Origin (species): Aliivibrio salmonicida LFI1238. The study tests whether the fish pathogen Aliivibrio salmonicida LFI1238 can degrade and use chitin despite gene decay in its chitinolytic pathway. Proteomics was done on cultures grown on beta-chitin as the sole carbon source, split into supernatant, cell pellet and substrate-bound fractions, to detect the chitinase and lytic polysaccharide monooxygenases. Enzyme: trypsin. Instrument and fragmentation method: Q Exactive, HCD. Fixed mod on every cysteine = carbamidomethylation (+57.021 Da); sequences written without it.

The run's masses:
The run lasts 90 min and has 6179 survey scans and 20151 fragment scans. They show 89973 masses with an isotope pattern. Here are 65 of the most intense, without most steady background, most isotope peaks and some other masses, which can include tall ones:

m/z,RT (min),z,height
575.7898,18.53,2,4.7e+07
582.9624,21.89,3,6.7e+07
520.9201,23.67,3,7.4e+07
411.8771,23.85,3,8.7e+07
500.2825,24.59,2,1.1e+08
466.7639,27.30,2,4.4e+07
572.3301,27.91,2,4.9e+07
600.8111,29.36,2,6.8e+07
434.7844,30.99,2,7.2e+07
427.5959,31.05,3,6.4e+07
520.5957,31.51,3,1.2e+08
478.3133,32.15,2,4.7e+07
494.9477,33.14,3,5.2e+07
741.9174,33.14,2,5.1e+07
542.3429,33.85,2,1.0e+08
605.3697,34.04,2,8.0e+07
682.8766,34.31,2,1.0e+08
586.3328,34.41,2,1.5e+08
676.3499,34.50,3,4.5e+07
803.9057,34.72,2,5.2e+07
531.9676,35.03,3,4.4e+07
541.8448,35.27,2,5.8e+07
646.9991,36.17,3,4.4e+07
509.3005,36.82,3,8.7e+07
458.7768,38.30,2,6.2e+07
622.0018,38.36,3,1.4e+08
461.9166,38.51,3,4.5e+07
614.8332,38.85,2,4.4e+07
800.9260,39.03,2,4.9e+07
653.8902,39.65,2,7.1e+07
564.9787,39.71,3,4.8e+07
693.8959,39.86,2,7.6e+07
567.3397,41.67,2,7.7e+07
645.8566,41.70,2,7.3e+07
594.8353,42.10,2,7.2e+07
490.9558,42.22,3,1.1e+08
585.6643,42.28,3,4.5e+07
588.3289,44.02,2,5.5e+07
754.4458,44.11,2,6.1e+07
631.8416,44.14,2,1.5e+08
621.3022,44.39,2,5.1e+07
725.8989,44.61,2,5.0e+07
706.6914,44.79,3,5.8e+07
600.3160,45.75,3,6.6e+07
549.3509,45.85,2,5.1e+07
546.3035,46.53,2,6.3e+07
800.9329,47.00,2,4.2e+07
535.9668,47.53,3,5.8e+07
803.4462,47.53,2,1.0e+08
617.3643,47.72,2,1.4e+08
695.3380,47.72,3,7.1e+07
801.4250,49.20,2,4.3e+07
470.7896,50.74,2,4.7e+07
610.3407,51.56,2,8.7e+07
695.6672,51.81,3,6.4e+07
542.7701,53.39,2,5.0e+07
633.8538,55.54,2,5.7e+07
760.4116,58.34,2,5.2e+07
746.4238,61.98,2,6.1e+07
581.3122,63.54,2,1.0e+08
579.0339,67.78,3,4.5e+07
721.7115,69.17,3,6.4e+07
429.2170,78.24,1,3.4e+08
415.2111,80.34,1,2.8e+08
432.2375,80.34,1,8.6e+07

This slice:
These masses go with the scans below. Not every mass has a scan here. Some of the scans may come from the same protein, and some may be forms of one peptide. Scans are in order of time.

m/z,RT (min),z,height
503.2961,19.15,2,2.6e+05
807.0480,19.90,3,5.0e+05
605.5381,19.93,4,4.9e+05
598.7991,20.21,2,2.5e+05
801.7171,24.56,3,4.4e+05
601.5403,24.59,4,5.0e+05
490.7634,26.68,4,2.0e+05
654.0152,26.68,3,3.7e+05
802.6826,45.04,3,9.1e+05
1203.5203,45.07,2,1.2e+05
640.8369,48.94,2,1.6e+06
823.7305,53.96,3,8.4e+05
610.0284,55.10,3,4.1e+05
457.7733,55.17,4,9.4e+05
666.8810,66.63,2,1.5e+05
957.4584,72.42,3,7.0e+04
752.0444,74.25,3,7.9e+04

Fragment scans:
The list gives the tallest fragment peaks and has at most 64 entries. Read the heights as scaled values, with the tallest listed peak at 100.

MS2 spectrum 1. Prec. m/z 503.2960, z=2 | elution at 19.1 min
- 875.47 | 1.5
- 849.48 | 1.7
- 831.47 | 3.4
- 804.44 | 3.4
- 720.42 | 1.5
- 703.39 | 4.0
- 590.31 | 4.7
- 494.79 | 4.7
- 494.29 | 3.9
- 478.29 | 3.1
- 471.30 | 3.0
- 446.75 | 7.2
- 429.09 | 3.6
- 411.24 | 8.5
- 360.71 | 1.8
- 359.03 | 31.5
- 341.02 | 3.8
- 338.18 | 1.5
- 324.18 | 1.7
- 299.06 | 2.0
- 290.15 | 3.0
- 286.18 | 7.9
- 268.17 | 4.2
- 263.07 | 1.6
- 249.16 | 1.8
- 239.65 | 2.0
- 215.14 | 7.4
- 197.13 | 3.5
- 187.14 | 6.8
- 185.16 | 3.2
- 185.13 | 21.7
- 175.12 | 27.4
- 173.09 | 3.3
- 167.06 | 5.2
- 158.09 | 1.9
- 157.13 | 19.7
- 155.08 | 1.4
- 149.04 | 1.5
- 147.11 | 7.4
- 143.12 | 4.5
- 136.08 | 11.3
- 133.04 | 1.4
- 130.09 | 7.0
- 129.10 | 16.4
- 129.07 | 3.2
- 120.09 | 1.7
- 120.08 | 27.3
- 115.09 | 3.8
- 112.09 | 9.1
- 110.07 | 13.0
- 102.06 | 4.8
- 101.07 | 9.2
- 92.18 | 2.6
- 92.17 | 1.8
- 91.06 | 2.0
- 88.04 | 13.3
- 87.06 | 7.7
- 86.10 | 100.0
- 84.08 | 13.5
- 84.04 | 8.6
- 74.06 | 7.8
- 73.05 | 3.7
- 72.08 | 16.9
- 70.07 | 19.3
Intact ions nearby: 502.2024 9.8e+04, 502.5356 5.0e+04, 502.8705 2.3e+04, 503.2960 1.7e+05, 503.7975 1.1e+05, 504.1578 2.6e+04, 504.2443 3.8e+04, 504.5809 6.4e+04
Peak assignments: immonium V = 72.08; immonium L/I = 86.10; immonium D = 88.04; immonium R-NH3 = 112.09; immonium Y = 136.08; a2+ = 157.13; y1-NH3+ = 158.09; y1+ = 175.12; b2+ = 185.13; y2+ = 338.18; y6++ = 411.24; parent-H2O++ = 494.29; parent-H2O++ isotope = 494.79; y6-NH3+ = 804.44; b7+ = 831.47
Match: ALLRDVYR (prob. 80%)

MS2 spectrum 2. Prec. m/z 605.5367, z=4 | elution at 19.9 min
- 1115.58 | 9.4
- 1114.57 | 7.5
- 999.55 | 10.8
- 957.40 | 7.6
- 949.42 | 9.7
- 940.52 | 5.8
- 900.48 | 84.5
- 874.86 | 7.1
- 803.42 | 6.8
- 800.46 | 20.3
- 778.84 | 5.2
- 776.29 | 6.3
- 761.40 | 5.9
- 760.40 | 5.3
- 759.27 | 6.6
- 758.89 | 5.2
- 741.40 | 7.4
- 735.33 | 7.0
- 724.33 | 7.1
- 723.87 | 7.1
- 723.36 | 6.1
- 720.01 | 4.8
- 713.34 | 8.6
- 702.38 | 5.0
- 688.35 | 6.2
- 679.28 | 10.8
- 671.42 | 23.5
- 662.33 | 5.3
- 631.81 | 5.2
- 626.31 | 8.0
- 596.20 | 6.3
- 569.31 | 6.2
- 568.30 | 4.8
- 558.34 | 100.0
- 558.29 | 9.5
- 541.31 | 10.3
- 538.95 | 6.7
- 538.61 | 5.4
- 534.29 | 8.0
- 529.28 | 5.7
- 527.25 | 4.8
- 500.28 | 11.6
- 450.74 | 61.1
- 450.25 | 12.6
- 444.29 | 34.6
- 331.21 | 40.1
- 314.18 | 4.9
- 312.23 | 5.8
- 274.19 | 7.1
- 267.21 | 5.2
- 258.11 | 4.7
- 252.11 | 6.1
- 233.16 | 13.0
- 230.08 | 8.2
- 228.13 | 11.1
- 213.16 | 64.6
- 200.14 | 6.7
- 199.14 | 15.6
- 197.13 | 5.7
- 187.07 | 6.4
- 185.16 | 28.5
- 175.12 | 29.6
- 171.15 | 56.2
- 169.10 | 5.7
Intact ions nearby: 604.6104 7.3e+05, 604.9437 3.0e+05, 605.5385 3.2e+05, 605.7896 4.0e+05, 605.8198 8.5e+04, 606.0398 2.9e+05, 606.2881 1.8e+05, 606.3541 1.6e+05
Peak assignments: a2+ = 171.15; y1+ = 175.12; b2+ = 199.14; y2+ = 274.19; y3-NH3+ = 314.18; y3+ = 331.21; y4+ = 444.29; y18++++ = 527.25; y5-NH3+ = 541.31; y5+ = 558.34; y6+ = 671.42; y7+ = 800.46; b15++ = 874.86; y9-CH4SO+ = 940.52; b8+ = 957.40
Match: VVDDNHNYKNDTGM(ox)ELNLGVR (prob. 99%)

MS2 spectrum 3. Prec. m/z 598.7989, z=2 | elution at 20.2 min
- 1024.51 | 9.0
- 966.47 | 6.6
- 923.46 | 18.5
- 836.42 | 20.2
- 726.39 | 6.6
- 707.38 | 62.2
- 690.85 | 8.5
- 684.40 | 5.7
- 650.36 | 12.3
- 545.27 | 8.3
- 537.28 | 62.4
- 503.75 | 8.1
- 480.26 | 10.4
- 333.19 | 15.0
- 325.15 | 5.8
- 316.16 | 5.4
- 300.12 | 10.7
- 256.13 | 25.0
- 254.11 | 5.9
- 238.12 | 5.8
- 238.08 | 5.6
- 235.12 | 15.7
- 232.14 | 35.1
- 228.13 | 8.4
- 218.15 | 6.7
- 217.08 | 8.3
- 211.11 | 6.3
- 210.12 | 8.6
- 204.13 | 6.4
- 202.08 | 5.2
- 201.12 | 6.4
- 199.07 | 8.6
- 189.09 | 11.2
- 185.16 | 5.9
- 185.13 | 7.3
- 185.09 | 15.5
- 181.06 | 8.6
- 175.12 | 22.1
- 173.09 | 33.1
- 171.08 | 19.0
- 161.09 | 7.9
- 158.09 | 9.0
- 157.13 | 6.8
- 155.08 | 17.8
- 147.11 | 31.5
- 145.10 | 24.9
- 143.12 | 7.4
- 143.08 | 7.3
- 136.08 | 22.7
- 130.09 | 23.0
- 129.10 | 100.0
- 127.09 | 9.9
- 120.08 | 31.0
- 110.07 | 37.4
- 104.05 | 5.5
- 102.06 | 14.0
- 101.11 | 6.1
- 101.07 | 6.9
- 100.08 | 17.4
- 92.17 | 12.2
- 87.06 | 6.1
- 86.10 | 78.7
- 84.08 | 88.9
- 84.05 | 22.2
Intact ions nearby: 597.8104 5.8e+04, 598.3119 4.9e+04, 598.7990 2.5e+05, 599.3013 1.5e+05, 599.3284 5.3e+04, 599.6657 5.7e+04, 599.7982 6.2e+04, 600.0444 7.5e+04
Peak assignments: immonium E-H2O = 84.05; immonium L/I = 86.10; immonium E = 102.06; immonium F = 120.08; a2+ = 145.10; b2-H2O+ = 155.08; y1-NH3+ = 158.09; int. TS-CO = 161.09; int. TS-H2O = 171.08; b2+ = 173.09; y1+ = 175.12; int. TS = 189.09; int. SE-H2O = 199.07; int. SE = 217.08; int. GLG = 228.13; y2+ = 232.14; b3-H2O+ = 256.13; y3-NH3+ = 316.16; y3+ = 333.19; y4+ = 480.26; y10-H2O++ = 503.75; y5+ = 537.28; y6+ = 650.36; y7+ = 707.38; y8+ = 836.42; y9+ = 923.46; y10+ = 1024.51
Match: ATTSEGLGFTGR (prob. 99%)

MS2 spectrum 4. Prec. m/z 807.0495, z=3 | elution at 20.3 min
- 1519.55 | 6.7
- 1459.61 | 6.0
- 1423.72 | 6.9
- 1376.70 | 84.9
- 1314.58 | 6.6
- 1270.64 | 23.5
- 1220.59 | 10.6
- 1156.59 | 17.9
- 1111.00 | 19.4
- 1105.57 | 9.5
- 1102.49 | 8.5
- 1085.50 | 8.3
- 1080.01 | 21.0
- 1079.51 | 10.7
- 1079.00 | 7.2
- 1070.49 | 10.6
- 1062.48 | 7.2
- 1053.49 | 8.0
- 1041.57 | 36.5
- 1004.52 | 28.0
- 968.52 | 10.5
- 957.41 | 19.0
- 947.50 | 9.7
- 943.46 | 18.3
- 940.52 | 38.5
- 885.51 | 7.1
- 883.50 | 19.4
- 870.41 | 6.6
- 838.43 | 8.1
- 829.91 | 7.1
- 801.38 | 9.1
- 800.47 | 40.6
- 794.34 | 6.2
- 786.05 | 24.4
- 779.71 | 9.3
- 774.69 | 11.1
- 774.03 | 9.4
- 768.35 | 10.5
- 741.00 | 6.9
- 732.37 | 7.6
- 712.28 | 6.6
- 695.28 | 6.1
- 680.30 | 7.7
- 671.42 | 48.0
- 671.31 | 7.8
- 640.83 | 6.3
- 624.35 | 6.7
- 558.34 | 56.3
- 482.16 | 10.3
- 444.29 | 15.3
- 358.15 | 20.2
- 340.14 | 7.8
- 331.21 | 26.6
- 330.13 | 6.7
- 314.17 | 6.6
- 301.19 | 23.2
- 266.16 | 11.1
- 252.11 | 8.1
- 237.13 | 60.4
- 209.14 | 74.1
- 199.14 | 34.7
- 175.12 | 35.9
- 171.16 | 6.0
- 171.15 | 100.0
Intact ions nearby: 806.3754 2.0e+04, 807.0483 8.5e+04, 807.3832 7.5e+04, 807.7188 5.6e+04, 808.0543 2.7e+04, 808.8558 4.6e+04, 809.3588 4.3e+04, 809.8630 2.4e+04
Same neutral mass as scan 2, in a different charge state and at about the same time. Shared peaks include scan 2's b2+, b8+, y1+, y3+, y4+, y5+, y6+ and y7+.
Peak assignments: a2+ = 171.15; y1+ = 175.12; b2+ = 199.14; int. NH = 252.11; b3+ = 314.17; int. VDD = 330.13; y3+ = 331.21; y4+ = 444.29; int. DDNH = 482.16; y5+ = 558.34; y6+ = 671.42; b6+ = 680.30; y19+++ = 741.00; y20+++ = 774.03; b7+ = 794.34; y7+ = 800.47; parent-NH3+++ = 801.38; y15-CH4SO++ = 838.43; y15++ = 870.41; y8-CH4SO+ = 883.50; y9-CH4SO+ = 940.52; y8+ = 947.50; b8+ = 957.41; y9+ = 1004.52; y10-CH4SO+ = 1041.57; y18++ = 1053.49; y19-CH4SO++ = 1079.00; y19-CH4SO++ isotope = 1079.51; y19-CH4SO++ 2nd isotope = 1080.01; b9+ = 1085.50; y19-NH3++ = 1102.49; y10+ = 1105.57; y19++ = 1111.00; y11-CH4SO+ = 1156.59; y11+ = 1220.59; y12-CH4SO+ = 1270.64; b11+ = 1314.58
Match: VVDDNHNYKNDTGM(ox)ELNLGVR (prob. 99%)

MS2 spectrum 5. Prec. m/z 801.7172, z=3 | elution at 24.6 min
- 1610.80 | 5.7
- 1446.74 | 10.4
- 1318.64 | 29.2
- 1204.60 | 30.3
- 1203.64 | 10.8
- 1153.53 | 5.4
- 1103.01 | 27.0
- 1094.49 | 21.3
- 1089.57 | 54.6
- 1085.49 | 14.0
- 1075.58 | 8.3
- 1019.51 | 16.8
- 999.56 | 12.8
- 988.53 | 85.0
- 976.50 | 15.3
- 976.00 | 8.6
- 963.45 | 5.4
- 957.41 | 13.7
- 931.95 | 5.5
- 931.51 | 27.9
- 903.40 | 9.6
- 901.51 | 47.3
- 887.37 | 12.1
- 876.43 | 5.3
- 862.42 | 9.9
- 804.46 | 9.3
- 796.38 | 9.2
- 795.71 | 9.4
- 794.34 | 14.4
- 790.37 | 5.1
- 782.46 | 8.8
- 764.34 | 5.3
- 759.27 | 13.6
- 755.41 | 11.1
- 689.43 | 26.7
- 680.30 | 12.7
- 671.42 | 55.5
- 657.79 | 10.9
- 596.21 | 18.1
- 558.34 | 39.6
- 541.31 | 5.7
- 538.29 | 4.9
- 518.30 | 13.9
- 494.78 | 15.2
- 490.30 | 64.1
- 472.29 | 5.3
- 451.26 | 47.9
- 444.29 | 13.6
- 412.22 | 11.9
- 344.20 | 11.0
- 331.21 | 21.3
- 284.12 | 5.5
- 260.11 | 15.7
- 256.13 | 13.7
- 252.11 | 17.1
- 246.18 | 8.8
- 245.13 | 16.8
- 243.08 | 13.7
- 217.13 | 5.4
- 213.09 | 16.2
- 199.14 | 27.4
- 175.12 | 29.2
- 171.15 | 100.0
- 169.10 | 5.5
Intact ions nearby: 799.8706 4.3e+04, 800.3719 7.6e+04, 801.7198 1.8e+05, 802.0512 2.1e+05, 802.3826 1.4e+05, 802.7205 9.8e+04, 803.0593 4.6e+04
Compared with scan 2, the neutral mass is about 15.99 Da lighter. Recurring here: that scan's b2+, b8+, y1+, y3+, y4+, y5+ and y6+.
Peak assignments: a2+ = 171.15; y1+ = 175.12; b2+ = 199.14; int. NH = 252.11; y3+ = 331.21; y4+ = 444.29; y5-NH3+ = 541.31; y5+ = 558.34; b11++ = 657.79; y6+ = 671.42; b6+ = 680.30; y7-H2O+ = 782.46; b7+ = 794.34; parent-H2O+++ = 795.71; y15++ = 862.42; y8+ = 931.51; b8+ = 957.41; y9+ = 988.53; b9+ = 1085.49; y10+ = 1089.57; y19-NH3++ = 1094.49; y19++ = 1103.01; y11+ = 1204.60; y12+ = 1318.64; y13+ = 1446.74
Match: VVDDNHNYKNDTGMELNLGVR (prob. 99%)

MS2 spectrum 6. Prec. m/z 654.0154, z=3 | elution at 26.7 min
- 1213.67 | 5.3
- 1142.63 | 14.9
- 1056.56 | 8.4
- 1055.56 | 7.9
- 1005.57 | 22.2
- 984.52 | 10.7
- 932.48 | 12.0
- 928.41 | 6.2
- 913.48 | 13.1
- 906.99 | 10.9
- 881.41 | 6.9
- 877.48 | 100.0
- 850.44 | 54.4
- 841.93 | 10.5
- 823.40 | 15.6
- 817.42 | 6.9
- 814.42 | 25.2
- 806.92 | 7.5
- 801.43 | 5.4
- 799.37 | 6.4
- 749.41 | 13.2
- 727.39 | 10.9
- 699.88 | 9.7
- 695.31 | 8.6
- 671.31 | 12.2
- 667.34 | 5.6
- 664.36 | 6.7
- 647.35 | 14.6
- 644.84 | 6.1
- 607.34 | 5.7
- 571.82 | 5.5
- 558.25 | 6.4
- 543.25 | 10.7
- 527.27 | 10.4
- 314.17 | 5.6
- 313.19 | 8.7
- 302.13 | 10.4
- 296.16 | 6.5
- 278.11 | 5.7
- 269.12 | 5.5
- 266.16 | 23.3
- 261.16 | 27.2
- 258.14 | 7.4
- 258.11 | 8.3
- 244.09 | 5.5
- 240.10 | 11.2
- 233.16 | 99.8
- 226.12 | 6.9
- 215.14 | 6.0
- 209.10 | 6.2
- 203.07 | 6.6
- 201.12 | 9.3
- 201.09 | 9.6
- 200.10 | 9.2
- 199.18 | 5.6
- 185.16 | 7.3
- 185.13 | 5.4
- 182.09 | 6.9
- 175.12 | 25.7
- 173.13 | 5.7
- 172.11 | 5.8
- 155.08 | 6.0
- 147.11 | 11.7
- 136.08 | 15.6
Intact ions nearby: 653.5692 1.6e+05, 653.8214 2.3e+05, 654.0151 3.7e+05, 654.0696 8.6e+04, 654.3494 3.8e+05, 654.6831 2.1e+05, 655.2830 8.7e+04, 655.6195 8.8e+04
Peak assignments: immonium Y = 136.08; int. LS-CO = 173.13; y1+ = 175.12; int. LS = 201.12; int. SD = 203.07; int. AH = 209.10; a2+ = 233.16; b2+ = 261.16; int. HK = 266.16; int. SDV = 302.13; y9++ = 571.82; y10++ = 607.34; b12++ = 647.35; y11++ = 664.36; y5+ = 667.34; y12++ = 699.88; y13++ = 749.41; y14++ = 806.92; y15-NH3++ = 841.93; y15++ = 850.44; y7+ = 877.48; y16++ = 906.99; y8+ = 1005.57; y9+ = 1142.63; y10+ = 1213.67
Match: FLSDVANAHKPLSLYER (prob. 99%)
Likely interfering peptide: ERQEQQEQDAAELAAVSSITHNR, charge 4, m/z 653.32; its peaks: y4+ = 527.27; b4+ = 543.25; b5+ = 671.31; y6+ = 727.39; b6+ = 799.37; y7+ = 814.42; y8+ = 913.48; b7+ = 928.41; y9+ = 984.52; y10+ = 1055.56

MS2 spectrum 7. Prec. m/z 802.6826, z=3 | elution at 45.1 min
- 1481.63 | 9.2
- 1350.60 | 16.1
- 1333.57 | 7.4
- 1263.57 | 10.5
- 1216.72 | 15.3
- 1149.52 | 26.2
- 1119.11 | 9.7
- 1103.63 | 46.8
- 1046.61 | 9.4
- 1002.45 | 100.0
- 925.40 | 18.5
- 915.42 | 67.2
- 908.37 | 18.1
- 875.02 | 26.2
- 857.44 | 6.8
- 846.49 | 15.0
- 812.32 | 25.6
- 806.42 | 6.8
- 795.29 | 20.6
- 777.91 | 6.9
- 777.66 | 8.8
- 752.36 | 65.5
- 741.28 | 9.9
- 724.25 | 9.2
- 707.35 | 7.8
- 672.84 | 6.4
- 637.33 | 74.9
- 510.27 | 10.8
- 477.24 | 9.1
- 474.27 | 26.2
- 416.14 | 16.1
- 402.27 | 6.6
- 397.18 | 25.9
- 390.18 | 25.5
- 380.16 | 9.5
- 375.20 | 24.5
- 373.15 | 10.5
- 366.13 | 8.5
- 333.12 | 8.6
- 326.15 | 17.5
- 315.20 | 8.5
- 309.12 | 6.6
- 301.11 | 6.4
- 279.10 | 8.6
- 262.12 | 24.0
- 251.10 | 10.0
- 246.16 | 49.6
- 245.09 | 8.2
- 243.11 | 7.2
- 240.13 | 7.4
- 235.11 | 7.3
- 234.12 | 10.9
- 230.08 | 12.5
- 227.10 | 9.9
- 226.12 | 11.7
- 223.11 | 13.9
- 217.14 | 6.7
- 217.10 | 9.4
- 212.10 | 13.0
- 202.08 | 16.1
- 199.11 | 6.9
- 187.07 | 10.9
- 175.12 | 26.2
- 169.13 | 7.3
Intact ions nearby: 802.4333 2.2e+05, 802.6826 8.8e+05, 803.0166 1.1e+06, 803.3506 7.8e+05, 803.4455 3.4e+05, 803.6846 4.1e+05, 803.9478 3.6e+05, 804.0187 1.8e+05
Peak assignments: y1+ = 175.12; b2+ = 187.07; int. SN = 202.08; int. PN = 212.10; int. FS-H2O = 217.10; int. SY-CO = 223.11; int. DN = 230.08; int. NF-CO = 234.12; int. FS = 235.11; y2+ = 246.16; int. SY = 251.10; int. NF = 262.12; int. YD = 279.10; b3+ = 301.11; int. PNN = 326.15; int. MSN = 333.12; int. SYD = 366.13; y3+ = 375.20; int. PNNA = 397.18; b4+ = 416.14; y4+ = 474.27; int. PNNAI = 510.27; y5+ = 637.33; b7-NH3+ = 724.25; b7+ = 741.28; y6+ = 752.36; b8-NH3+ = 795.29; b8+ = 812.32; b9-NH3+ = 908.37; y7+ = 915.42; b9+ = 925.40; y8+ = 1002.45; y9+ = 1149.52; y10+ = 1263.57; y11-NH3+ = 1333.57; y11+ = 1350.60; y12+ = 1481.63
Match: ADNDPNNAIMSNFSYDYVEAR (prob. 99%)

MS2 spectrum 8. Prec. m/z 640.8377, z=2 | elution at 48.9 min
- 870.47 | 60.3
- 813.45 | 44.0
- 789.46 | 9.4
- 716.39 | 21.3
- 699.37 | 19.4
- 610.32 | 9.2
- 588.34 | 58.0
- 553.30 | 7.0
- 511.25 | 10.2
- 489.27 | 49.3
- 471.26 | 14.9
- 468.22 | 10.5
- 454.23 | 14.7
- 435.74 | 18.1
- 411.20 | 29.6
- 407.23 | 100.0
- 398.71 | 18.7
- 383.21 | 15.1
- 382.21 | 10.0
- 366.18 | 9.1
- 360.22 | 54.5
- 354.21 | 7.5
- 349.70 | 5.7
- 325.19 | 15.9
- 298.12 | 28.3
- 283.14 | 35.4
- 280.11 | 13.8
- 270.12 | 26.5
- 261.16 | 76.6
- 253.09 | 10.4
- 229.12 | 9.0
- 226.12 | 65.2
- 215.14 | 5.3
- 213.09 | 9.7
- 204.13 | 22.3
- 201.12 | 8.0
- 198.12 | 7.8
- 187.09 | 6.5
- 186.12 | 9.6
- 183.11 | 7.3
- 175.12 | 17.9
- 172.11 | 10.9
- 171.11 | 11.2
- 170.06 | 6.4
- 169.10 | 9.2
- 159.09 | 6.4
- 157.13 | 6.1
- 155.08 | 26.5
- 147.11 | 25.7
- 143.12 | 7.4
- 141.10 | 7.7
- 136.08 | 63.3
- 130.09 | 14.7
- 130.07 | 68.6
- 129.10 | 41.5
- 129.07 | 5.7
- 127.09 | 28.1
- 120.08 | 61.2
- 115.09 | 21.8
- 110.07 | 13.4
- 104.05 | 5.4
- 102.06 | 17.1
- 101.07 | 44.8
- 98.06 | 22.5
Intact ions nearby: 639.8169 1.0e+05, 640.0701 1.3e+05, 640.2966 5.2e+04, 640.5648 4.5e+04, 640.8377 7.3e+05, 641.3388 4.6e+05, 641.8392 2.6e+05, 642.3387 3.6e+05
Peak assignments: immonium Q = 101.07; immonium E = 102.06; int. GP-CO = 127.09; y1-H2O+ = 129.10; y1-NH3+ = 130.09; int. LG-CO = 143.12; y1+ = 147.11; int. GP = 155.08; immonium W = 159.09; int. LG = 171.11; y2-H2O+ = 186.12; int. PQ-CO = 198.12; int. VE-CO = 201.12; y2+ = 204.13; int. PQ = 226.12; int. VE = 229.12; y3+ = 261.16; a2+ = 270.12; b2-H2O+ = 280.11; int. GPQ = 283.14; b2+ = 298.12; int. PQV = 325.19; y7-H2O++ = 349.70; y4+ = 360.22; int. GPQV = 382.21; a3+ = 383.21; y8-NH3++ = 398.71; y8++ = 407.23; b3+ = 411.20; y9++ = 435.74; int. PQVE = 454.23; b4+ = 468.22; y5-H2O+ = 471.26; y5+ = 489.27; int. PQVEV = 553.30; y6+ = 588.34; int. PQVEVG = 610.32; y7-NH3+ = 699.37; y7+ = 716.39; y8+ = 813.45; y9+ = 870.47
Match: (pyro)-QWLGPQVEVGGK (prob. 99%)

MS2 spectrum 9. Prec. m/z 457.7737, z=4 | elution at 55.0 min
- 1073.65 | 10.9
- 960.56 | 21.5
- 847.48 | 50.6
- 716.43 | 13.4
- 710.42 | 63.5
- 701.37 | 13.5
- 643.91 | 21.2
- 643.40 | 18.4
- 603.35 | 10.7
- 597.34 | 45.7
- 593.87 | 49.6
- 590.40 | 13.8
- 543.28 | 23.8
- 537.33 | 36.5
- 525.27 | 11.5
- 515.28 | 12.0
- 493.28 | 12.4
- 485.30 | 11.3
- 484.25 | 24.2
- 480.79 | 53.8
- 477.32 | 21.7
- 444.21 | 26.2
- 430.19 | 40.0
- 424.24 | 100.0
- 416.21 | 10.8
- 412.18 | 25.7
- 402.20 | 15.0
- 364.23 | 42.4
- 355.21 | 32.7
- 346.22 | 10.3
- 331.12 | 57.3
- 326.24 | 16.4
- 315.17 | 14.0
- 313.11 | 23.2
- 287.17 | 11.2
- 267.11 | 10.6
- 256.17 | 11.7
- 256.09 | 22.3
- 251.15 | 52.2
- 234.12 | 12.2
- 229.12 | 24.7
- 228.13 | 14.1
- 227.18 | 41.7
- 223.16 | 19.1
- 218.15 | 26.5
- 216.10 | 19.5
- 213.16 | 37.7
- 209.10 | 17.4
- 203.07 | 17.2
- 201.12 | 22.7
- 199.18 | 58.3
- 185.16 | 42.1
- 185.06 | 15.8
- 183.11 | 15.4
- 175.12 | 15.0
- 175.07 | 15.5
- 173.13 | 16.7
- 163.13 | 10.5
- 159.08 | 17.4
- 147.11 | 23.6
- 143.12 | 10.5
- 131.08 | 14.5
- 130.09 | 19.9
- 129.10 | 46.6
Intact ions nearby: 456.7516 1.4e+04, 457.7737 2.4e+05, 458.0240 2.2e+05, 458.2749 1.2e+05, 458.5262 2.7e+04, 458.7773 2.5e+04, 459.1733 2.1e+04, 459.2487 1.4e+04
Peak assignments: y1-H2O+ = 129.10; y1-NH3+ = 130.09; int. SA-CO = 131.08; y1+ = 147.11; int. SA = 159.08; int. DS-CO = 175.07; int. DS-H2O = 185.06; int. VL-CO = 185.16; int. LL-CO = 199.18; a2+ = 201.12; int. DS = 203.07; int. HA = 209.10; int. VL = 213.16; int. SAG = 216.10; y2+ = 218.15; int. LH-CO = 223.16; int. LL = 227.18; int. AGV = 228.13; b2+ = 229.12; int. LH = 251.15; int. GVV = 256.17; int. EH = 267.11; int. SAGV = 315.17; int. VLL = 326.24; int. DSAG = 331.12; y3+ = 355.21; int. LLH = 364.23; a5+ = 416.21; y7++ = 424.24; b5+ = 444.21; int. LLLH = 477.32; y8++ = 480.79; y4+ = 484.25; int. HLIE = 493.28; a6+ = 515.28; b6-H2O+ = 525.27; y9++ = 537.33; b6+ = 543.28; y10++ = 593.87; y5+ = 597.34; y11++ = 643.40; y11++ isotope = 643.91; y6+ = 710.42; y7+ = 847.48; y8+ = 960.56; y9+ = 1073.65
Match: IDSAGVVLLLHLIEHAK (prob. 99%)

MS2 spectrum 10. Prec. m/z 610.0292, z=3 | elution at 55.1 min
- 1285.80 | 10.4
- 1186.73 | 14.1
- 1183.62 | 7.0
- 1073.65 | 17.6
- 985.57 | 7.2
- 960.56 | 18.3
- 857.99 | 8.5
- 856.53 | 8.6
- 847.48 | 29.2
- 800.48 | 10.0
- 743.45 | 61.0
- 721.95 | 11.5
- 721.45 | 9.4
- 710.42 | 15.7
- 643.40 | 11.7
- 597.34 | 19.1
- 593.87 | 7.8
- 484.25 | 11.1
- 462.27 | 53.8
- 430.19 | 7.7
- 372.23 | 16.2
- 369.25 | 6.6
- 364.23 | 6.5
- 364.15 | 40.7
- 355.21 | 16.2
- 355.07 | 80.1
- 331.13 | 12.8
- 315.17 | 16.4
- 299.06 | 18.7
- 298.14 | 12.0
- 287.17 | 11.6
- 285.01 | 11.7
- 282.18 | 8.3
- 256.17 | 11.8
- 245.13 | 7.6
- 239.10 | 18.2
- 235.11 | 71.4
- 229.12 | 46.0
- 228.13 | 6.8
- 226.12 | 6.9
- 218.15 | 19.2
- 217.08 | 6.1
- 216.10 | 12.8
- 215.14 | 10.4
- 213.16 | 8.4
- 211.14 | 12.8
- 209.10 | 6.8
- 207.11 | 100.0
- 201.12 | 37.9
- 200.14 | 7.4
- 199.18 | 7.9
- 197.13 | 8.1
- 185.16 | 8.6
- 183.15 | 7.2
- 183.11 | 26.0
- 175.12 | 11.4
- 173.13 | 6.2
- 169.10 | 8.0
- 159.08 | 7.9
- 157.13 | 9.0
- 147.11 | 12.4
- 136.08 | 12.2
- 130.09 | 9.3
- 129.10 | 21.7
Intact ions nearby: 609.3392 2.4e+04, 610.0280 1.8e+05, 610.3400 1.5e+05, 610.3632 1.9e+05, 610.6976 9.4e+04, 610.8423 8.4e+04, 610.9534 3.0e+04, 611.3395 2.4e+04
The same neutral mass as scan 9, in a different charge state and at about the same time. Recurring here: that scan's y4+, y5+, y6+, y7+, y8+, y9+, y10++ and y11++.
Peak assignments: y1-H2O+ = 129.10; y1-NH3+ = 130.09; y1+ = 147.11; y2-H2O+ = 200.14; a2+ = 201.12; int. SAG = 216.10; y2+ = 218.15; int. AGV = 228.13; b2+ = 229.12; int. GVV = 256.17; b3-H2O+ = 298.14; int. SAGV = 315.17; int. DSAG = 331.13; y3+ = 355.21; int. LLH = 364.23; int. GVVL = 369.25; y4+ = 484.25; y10++ = 593.87; y5+ = 597.34; y11++ = 643.40; y6+ = 710.42; y13++ = 721.45; y13++ isotope = 721.95; y15++ = 800.48; y7+ = 847.48; y16++ = 857.99; y8+ = 960.56; y9+ = 1073.65; y10+ = 1186.73; y11+ = 1285.80
Match: IDSAGVVLLLHLIEHAK (prob. 99%)

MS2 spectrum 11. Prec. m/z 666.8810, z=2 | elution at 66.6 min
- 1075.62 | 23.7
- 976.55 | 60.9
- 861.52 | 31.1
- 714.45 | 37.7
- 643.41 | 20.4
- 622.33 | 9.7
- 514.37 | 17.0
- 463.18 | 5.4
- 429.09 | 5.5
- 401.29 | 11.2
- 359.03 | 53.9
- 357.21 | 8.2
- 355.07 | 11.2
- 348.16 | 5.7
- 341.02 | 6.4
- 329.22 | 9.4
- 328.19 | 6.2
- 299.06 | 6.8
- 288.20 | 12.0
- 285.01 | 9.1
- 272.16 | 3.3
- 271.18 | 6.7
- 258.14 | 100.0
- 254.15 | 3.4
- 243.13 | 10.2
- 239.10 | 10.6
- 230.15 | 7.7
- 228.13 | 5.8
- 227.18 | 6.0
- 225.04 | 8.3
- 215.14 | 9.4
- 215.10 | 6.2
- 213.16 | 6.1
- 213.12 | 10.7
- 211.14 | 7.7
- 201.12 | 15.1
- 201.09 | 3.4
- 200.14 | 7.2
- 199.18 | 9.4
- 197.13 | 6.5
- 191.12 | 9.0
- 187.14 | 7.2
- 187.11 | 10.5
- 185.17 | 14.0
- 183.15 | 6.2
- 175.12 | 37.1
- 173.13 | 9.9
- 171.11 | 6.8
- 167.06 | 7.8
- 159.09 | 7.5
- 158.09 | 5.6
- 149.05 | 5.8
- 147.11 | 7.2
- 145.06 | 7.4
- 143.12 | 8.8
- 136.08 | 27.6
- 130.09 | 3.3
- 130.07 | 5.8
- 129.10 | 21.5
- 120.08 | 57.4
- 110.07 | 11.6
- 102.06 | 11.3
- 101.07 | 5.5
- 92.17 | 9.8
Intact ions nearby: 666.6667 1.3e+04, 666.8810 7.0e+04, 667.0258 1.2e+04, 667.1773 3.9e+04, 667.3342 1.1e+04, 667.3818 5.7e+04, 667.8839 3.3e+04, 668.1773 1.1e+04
Peak assignments: immonium E = 102.06; immonium F = 120.08; int. GL-CO = 143.12; b2+ = 145.06; y1-NH3+ = 158.09; int. GL = 171.11; y1+ = 175.12; int. LV-CO = 185.17; int. VD-CO = 187.11; int. IL-CO = 199.18; int. AE = 201.09; int. LV = 213.16; int. VD = 215.10; int. EI-CO = 215.14; int. IL = 227.18; a3+ = 230.15; int. EI = 243.13; b3+ = 258.14; y2-NH3+ = 271.18; y2+ = 288.20; int. LVD = 328.19; a4+ = 329.22; int. FAE = 348.16; b4+ = 357.21; y3+ = 401.29; int. DFAE = 463.18; y4+ = 514.37; y5+ = 643.41; y6+ = 714.45; y7+ = 861.52; y8+ = 976.55; y9+ = 1075.62
Match: SGLVDFAEILLR (prob. 99%)

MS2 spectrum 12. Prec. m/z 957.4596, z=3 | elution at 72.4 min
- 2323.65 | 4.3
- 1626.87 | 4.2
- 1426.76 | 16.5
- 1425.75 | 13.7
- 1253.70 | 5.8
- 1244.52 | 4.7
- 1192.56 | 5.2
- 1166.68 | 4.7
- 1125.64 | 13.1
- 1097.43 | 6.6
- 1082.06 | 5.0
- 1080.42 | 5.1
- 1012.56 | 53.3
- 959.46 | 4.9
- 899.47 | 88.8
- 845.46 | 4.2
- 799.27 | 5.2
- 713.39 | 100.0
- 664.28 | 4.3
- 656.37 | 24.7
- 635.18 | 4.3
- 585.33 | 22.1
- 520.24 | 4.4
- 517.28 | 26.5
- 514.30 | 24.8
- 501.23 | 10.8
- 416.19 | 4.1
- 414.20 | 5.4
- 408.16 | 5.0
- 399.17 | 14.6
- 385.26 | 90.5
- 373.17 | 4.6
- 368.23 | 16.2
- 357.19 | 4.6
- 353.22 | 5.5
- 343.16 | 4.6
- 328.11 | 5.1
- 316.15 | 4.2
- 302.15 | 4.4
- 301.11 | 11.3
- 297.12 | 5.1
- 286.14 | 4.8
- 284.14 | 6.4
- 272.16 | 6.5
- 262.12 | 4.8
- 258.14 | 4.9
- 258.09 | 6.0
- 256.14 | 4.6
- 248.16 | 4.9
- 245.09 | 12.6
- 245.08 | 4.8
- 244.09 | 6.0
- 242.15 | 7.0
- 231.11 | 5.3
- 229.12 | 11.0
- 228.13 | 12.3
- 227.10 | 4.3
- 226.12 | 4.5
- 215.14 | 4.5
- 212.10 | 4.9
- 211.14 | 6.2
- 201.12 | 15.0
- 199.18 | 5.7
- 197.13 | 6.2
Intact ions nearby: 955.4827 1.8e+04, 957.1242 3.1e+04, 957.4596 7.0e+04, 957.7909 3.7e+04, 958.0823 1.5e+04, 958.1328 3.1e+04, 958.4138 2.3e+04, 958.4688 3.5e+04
Peak assignments: no ion series assigned
Match: unassigned

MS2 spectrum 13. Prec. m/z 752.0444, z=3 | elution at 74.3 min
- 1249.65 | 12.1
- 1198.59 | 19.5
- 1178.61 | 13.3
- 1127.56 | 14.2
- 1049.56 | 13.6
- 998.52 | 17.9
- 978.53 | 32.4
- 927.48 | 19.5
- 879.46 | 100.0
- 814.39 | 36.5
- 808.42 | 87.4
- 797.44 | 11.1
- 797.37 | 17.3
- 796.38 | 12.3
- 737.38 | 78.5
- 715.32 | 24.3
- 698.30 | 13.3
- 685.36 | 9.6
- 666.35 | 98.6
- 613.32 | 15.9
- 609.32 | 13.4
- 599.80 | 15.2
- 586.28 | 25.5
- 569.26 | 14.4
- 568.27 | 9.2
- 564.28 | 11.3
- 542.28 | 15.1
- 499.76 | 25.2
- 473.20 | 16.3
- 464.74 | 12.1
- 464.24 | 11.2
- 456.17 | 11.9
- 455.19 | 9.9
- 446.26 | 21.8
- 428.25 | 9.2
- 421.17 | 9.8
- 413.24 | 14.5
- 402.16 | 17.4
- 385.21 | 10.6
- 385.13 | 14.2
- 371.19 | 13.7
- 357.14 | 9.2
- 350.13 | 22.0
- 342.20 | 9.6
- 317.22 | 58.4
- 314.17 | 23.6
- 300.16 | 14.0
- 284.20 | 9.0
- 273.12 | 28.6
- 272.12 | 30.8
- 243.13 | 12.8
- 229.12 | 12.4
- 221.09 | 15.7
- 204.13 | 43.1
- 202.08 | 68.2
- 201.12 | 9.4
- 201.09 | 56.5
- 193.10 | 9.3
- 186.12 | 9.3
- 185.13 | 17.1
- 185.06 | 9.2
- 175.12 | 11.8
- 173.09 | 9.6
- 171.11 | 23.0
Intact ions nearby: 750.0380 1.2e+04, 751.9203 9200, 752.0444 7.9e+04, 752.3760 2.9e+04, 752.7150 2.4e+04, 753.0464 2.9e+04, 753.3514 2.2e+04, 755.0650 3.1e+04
Peak assignments: no ion series assigned
Match: no reliable match

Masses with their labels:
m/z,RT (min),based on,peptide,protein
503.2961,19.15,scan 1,ALLRDVYR (uncertain),"ispF, if the peptide is right"
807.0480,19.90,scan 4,VVDDNHNYKNDTGM(ox)ELNLGVR,Exported protein (B6EHR2)
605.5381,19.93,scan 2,VVDDNHNYKNDTGM(ox)ELNLGVR,Exported protein (B6EHR2)
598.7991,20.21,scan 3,ATTSEGLGFTGR,ispF
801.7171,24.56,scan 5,VVDDNHNYKNDTGMELNLGVR,Exported protein (B6EHR2)
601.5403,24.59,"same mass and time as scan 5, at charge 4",VVDDNHNYKNDTGMELNLGVR,Exported protein (B6EHR2)
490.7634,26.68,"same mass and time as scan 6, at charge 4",FLSDVANAHKPLSLYER,Plasmid partition protein (B6EPZ2)
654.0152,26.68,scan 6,FLSDVANAHKPLSLYER,Plasmid partition protein (B6EPZ2)
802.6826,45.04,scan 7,ADNDPNNAIMSNFSYDYVEAR,Exported protein (B6EHR2)
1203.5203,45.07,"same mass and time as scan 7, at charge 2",ADNDPNNAIMSNFSYDYVEAR,Exported protein (B6EHR2)
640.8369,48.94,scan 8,(pyro)-QWLGPQVEVGGK,Exported protein (B6EHR2)
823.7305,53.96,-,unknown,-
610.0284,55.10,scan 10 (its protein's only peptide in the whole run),IDSAGVVLLLHLIEHAK,STAS domain-containing protein (B6EMB3) (rests on one peptide)
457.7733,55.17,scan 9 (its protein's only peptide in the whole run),IDSAGVVLLLHLIEHAK,STAS domain-containing protein (B6EMB3) (rests on one peptide)
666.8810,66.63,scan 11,SGLVDFAEILLR,uvrD
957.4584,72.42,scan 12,unknown,-
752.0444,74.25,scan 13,unknown,-

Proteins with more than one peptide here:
- Scans 2, 4, 5, 7 and 8: 3 peptides of Exported protein (VSAL_I2039, B6EHR2). These scans cover residues 21-41 and 101-133 of its 183 residues.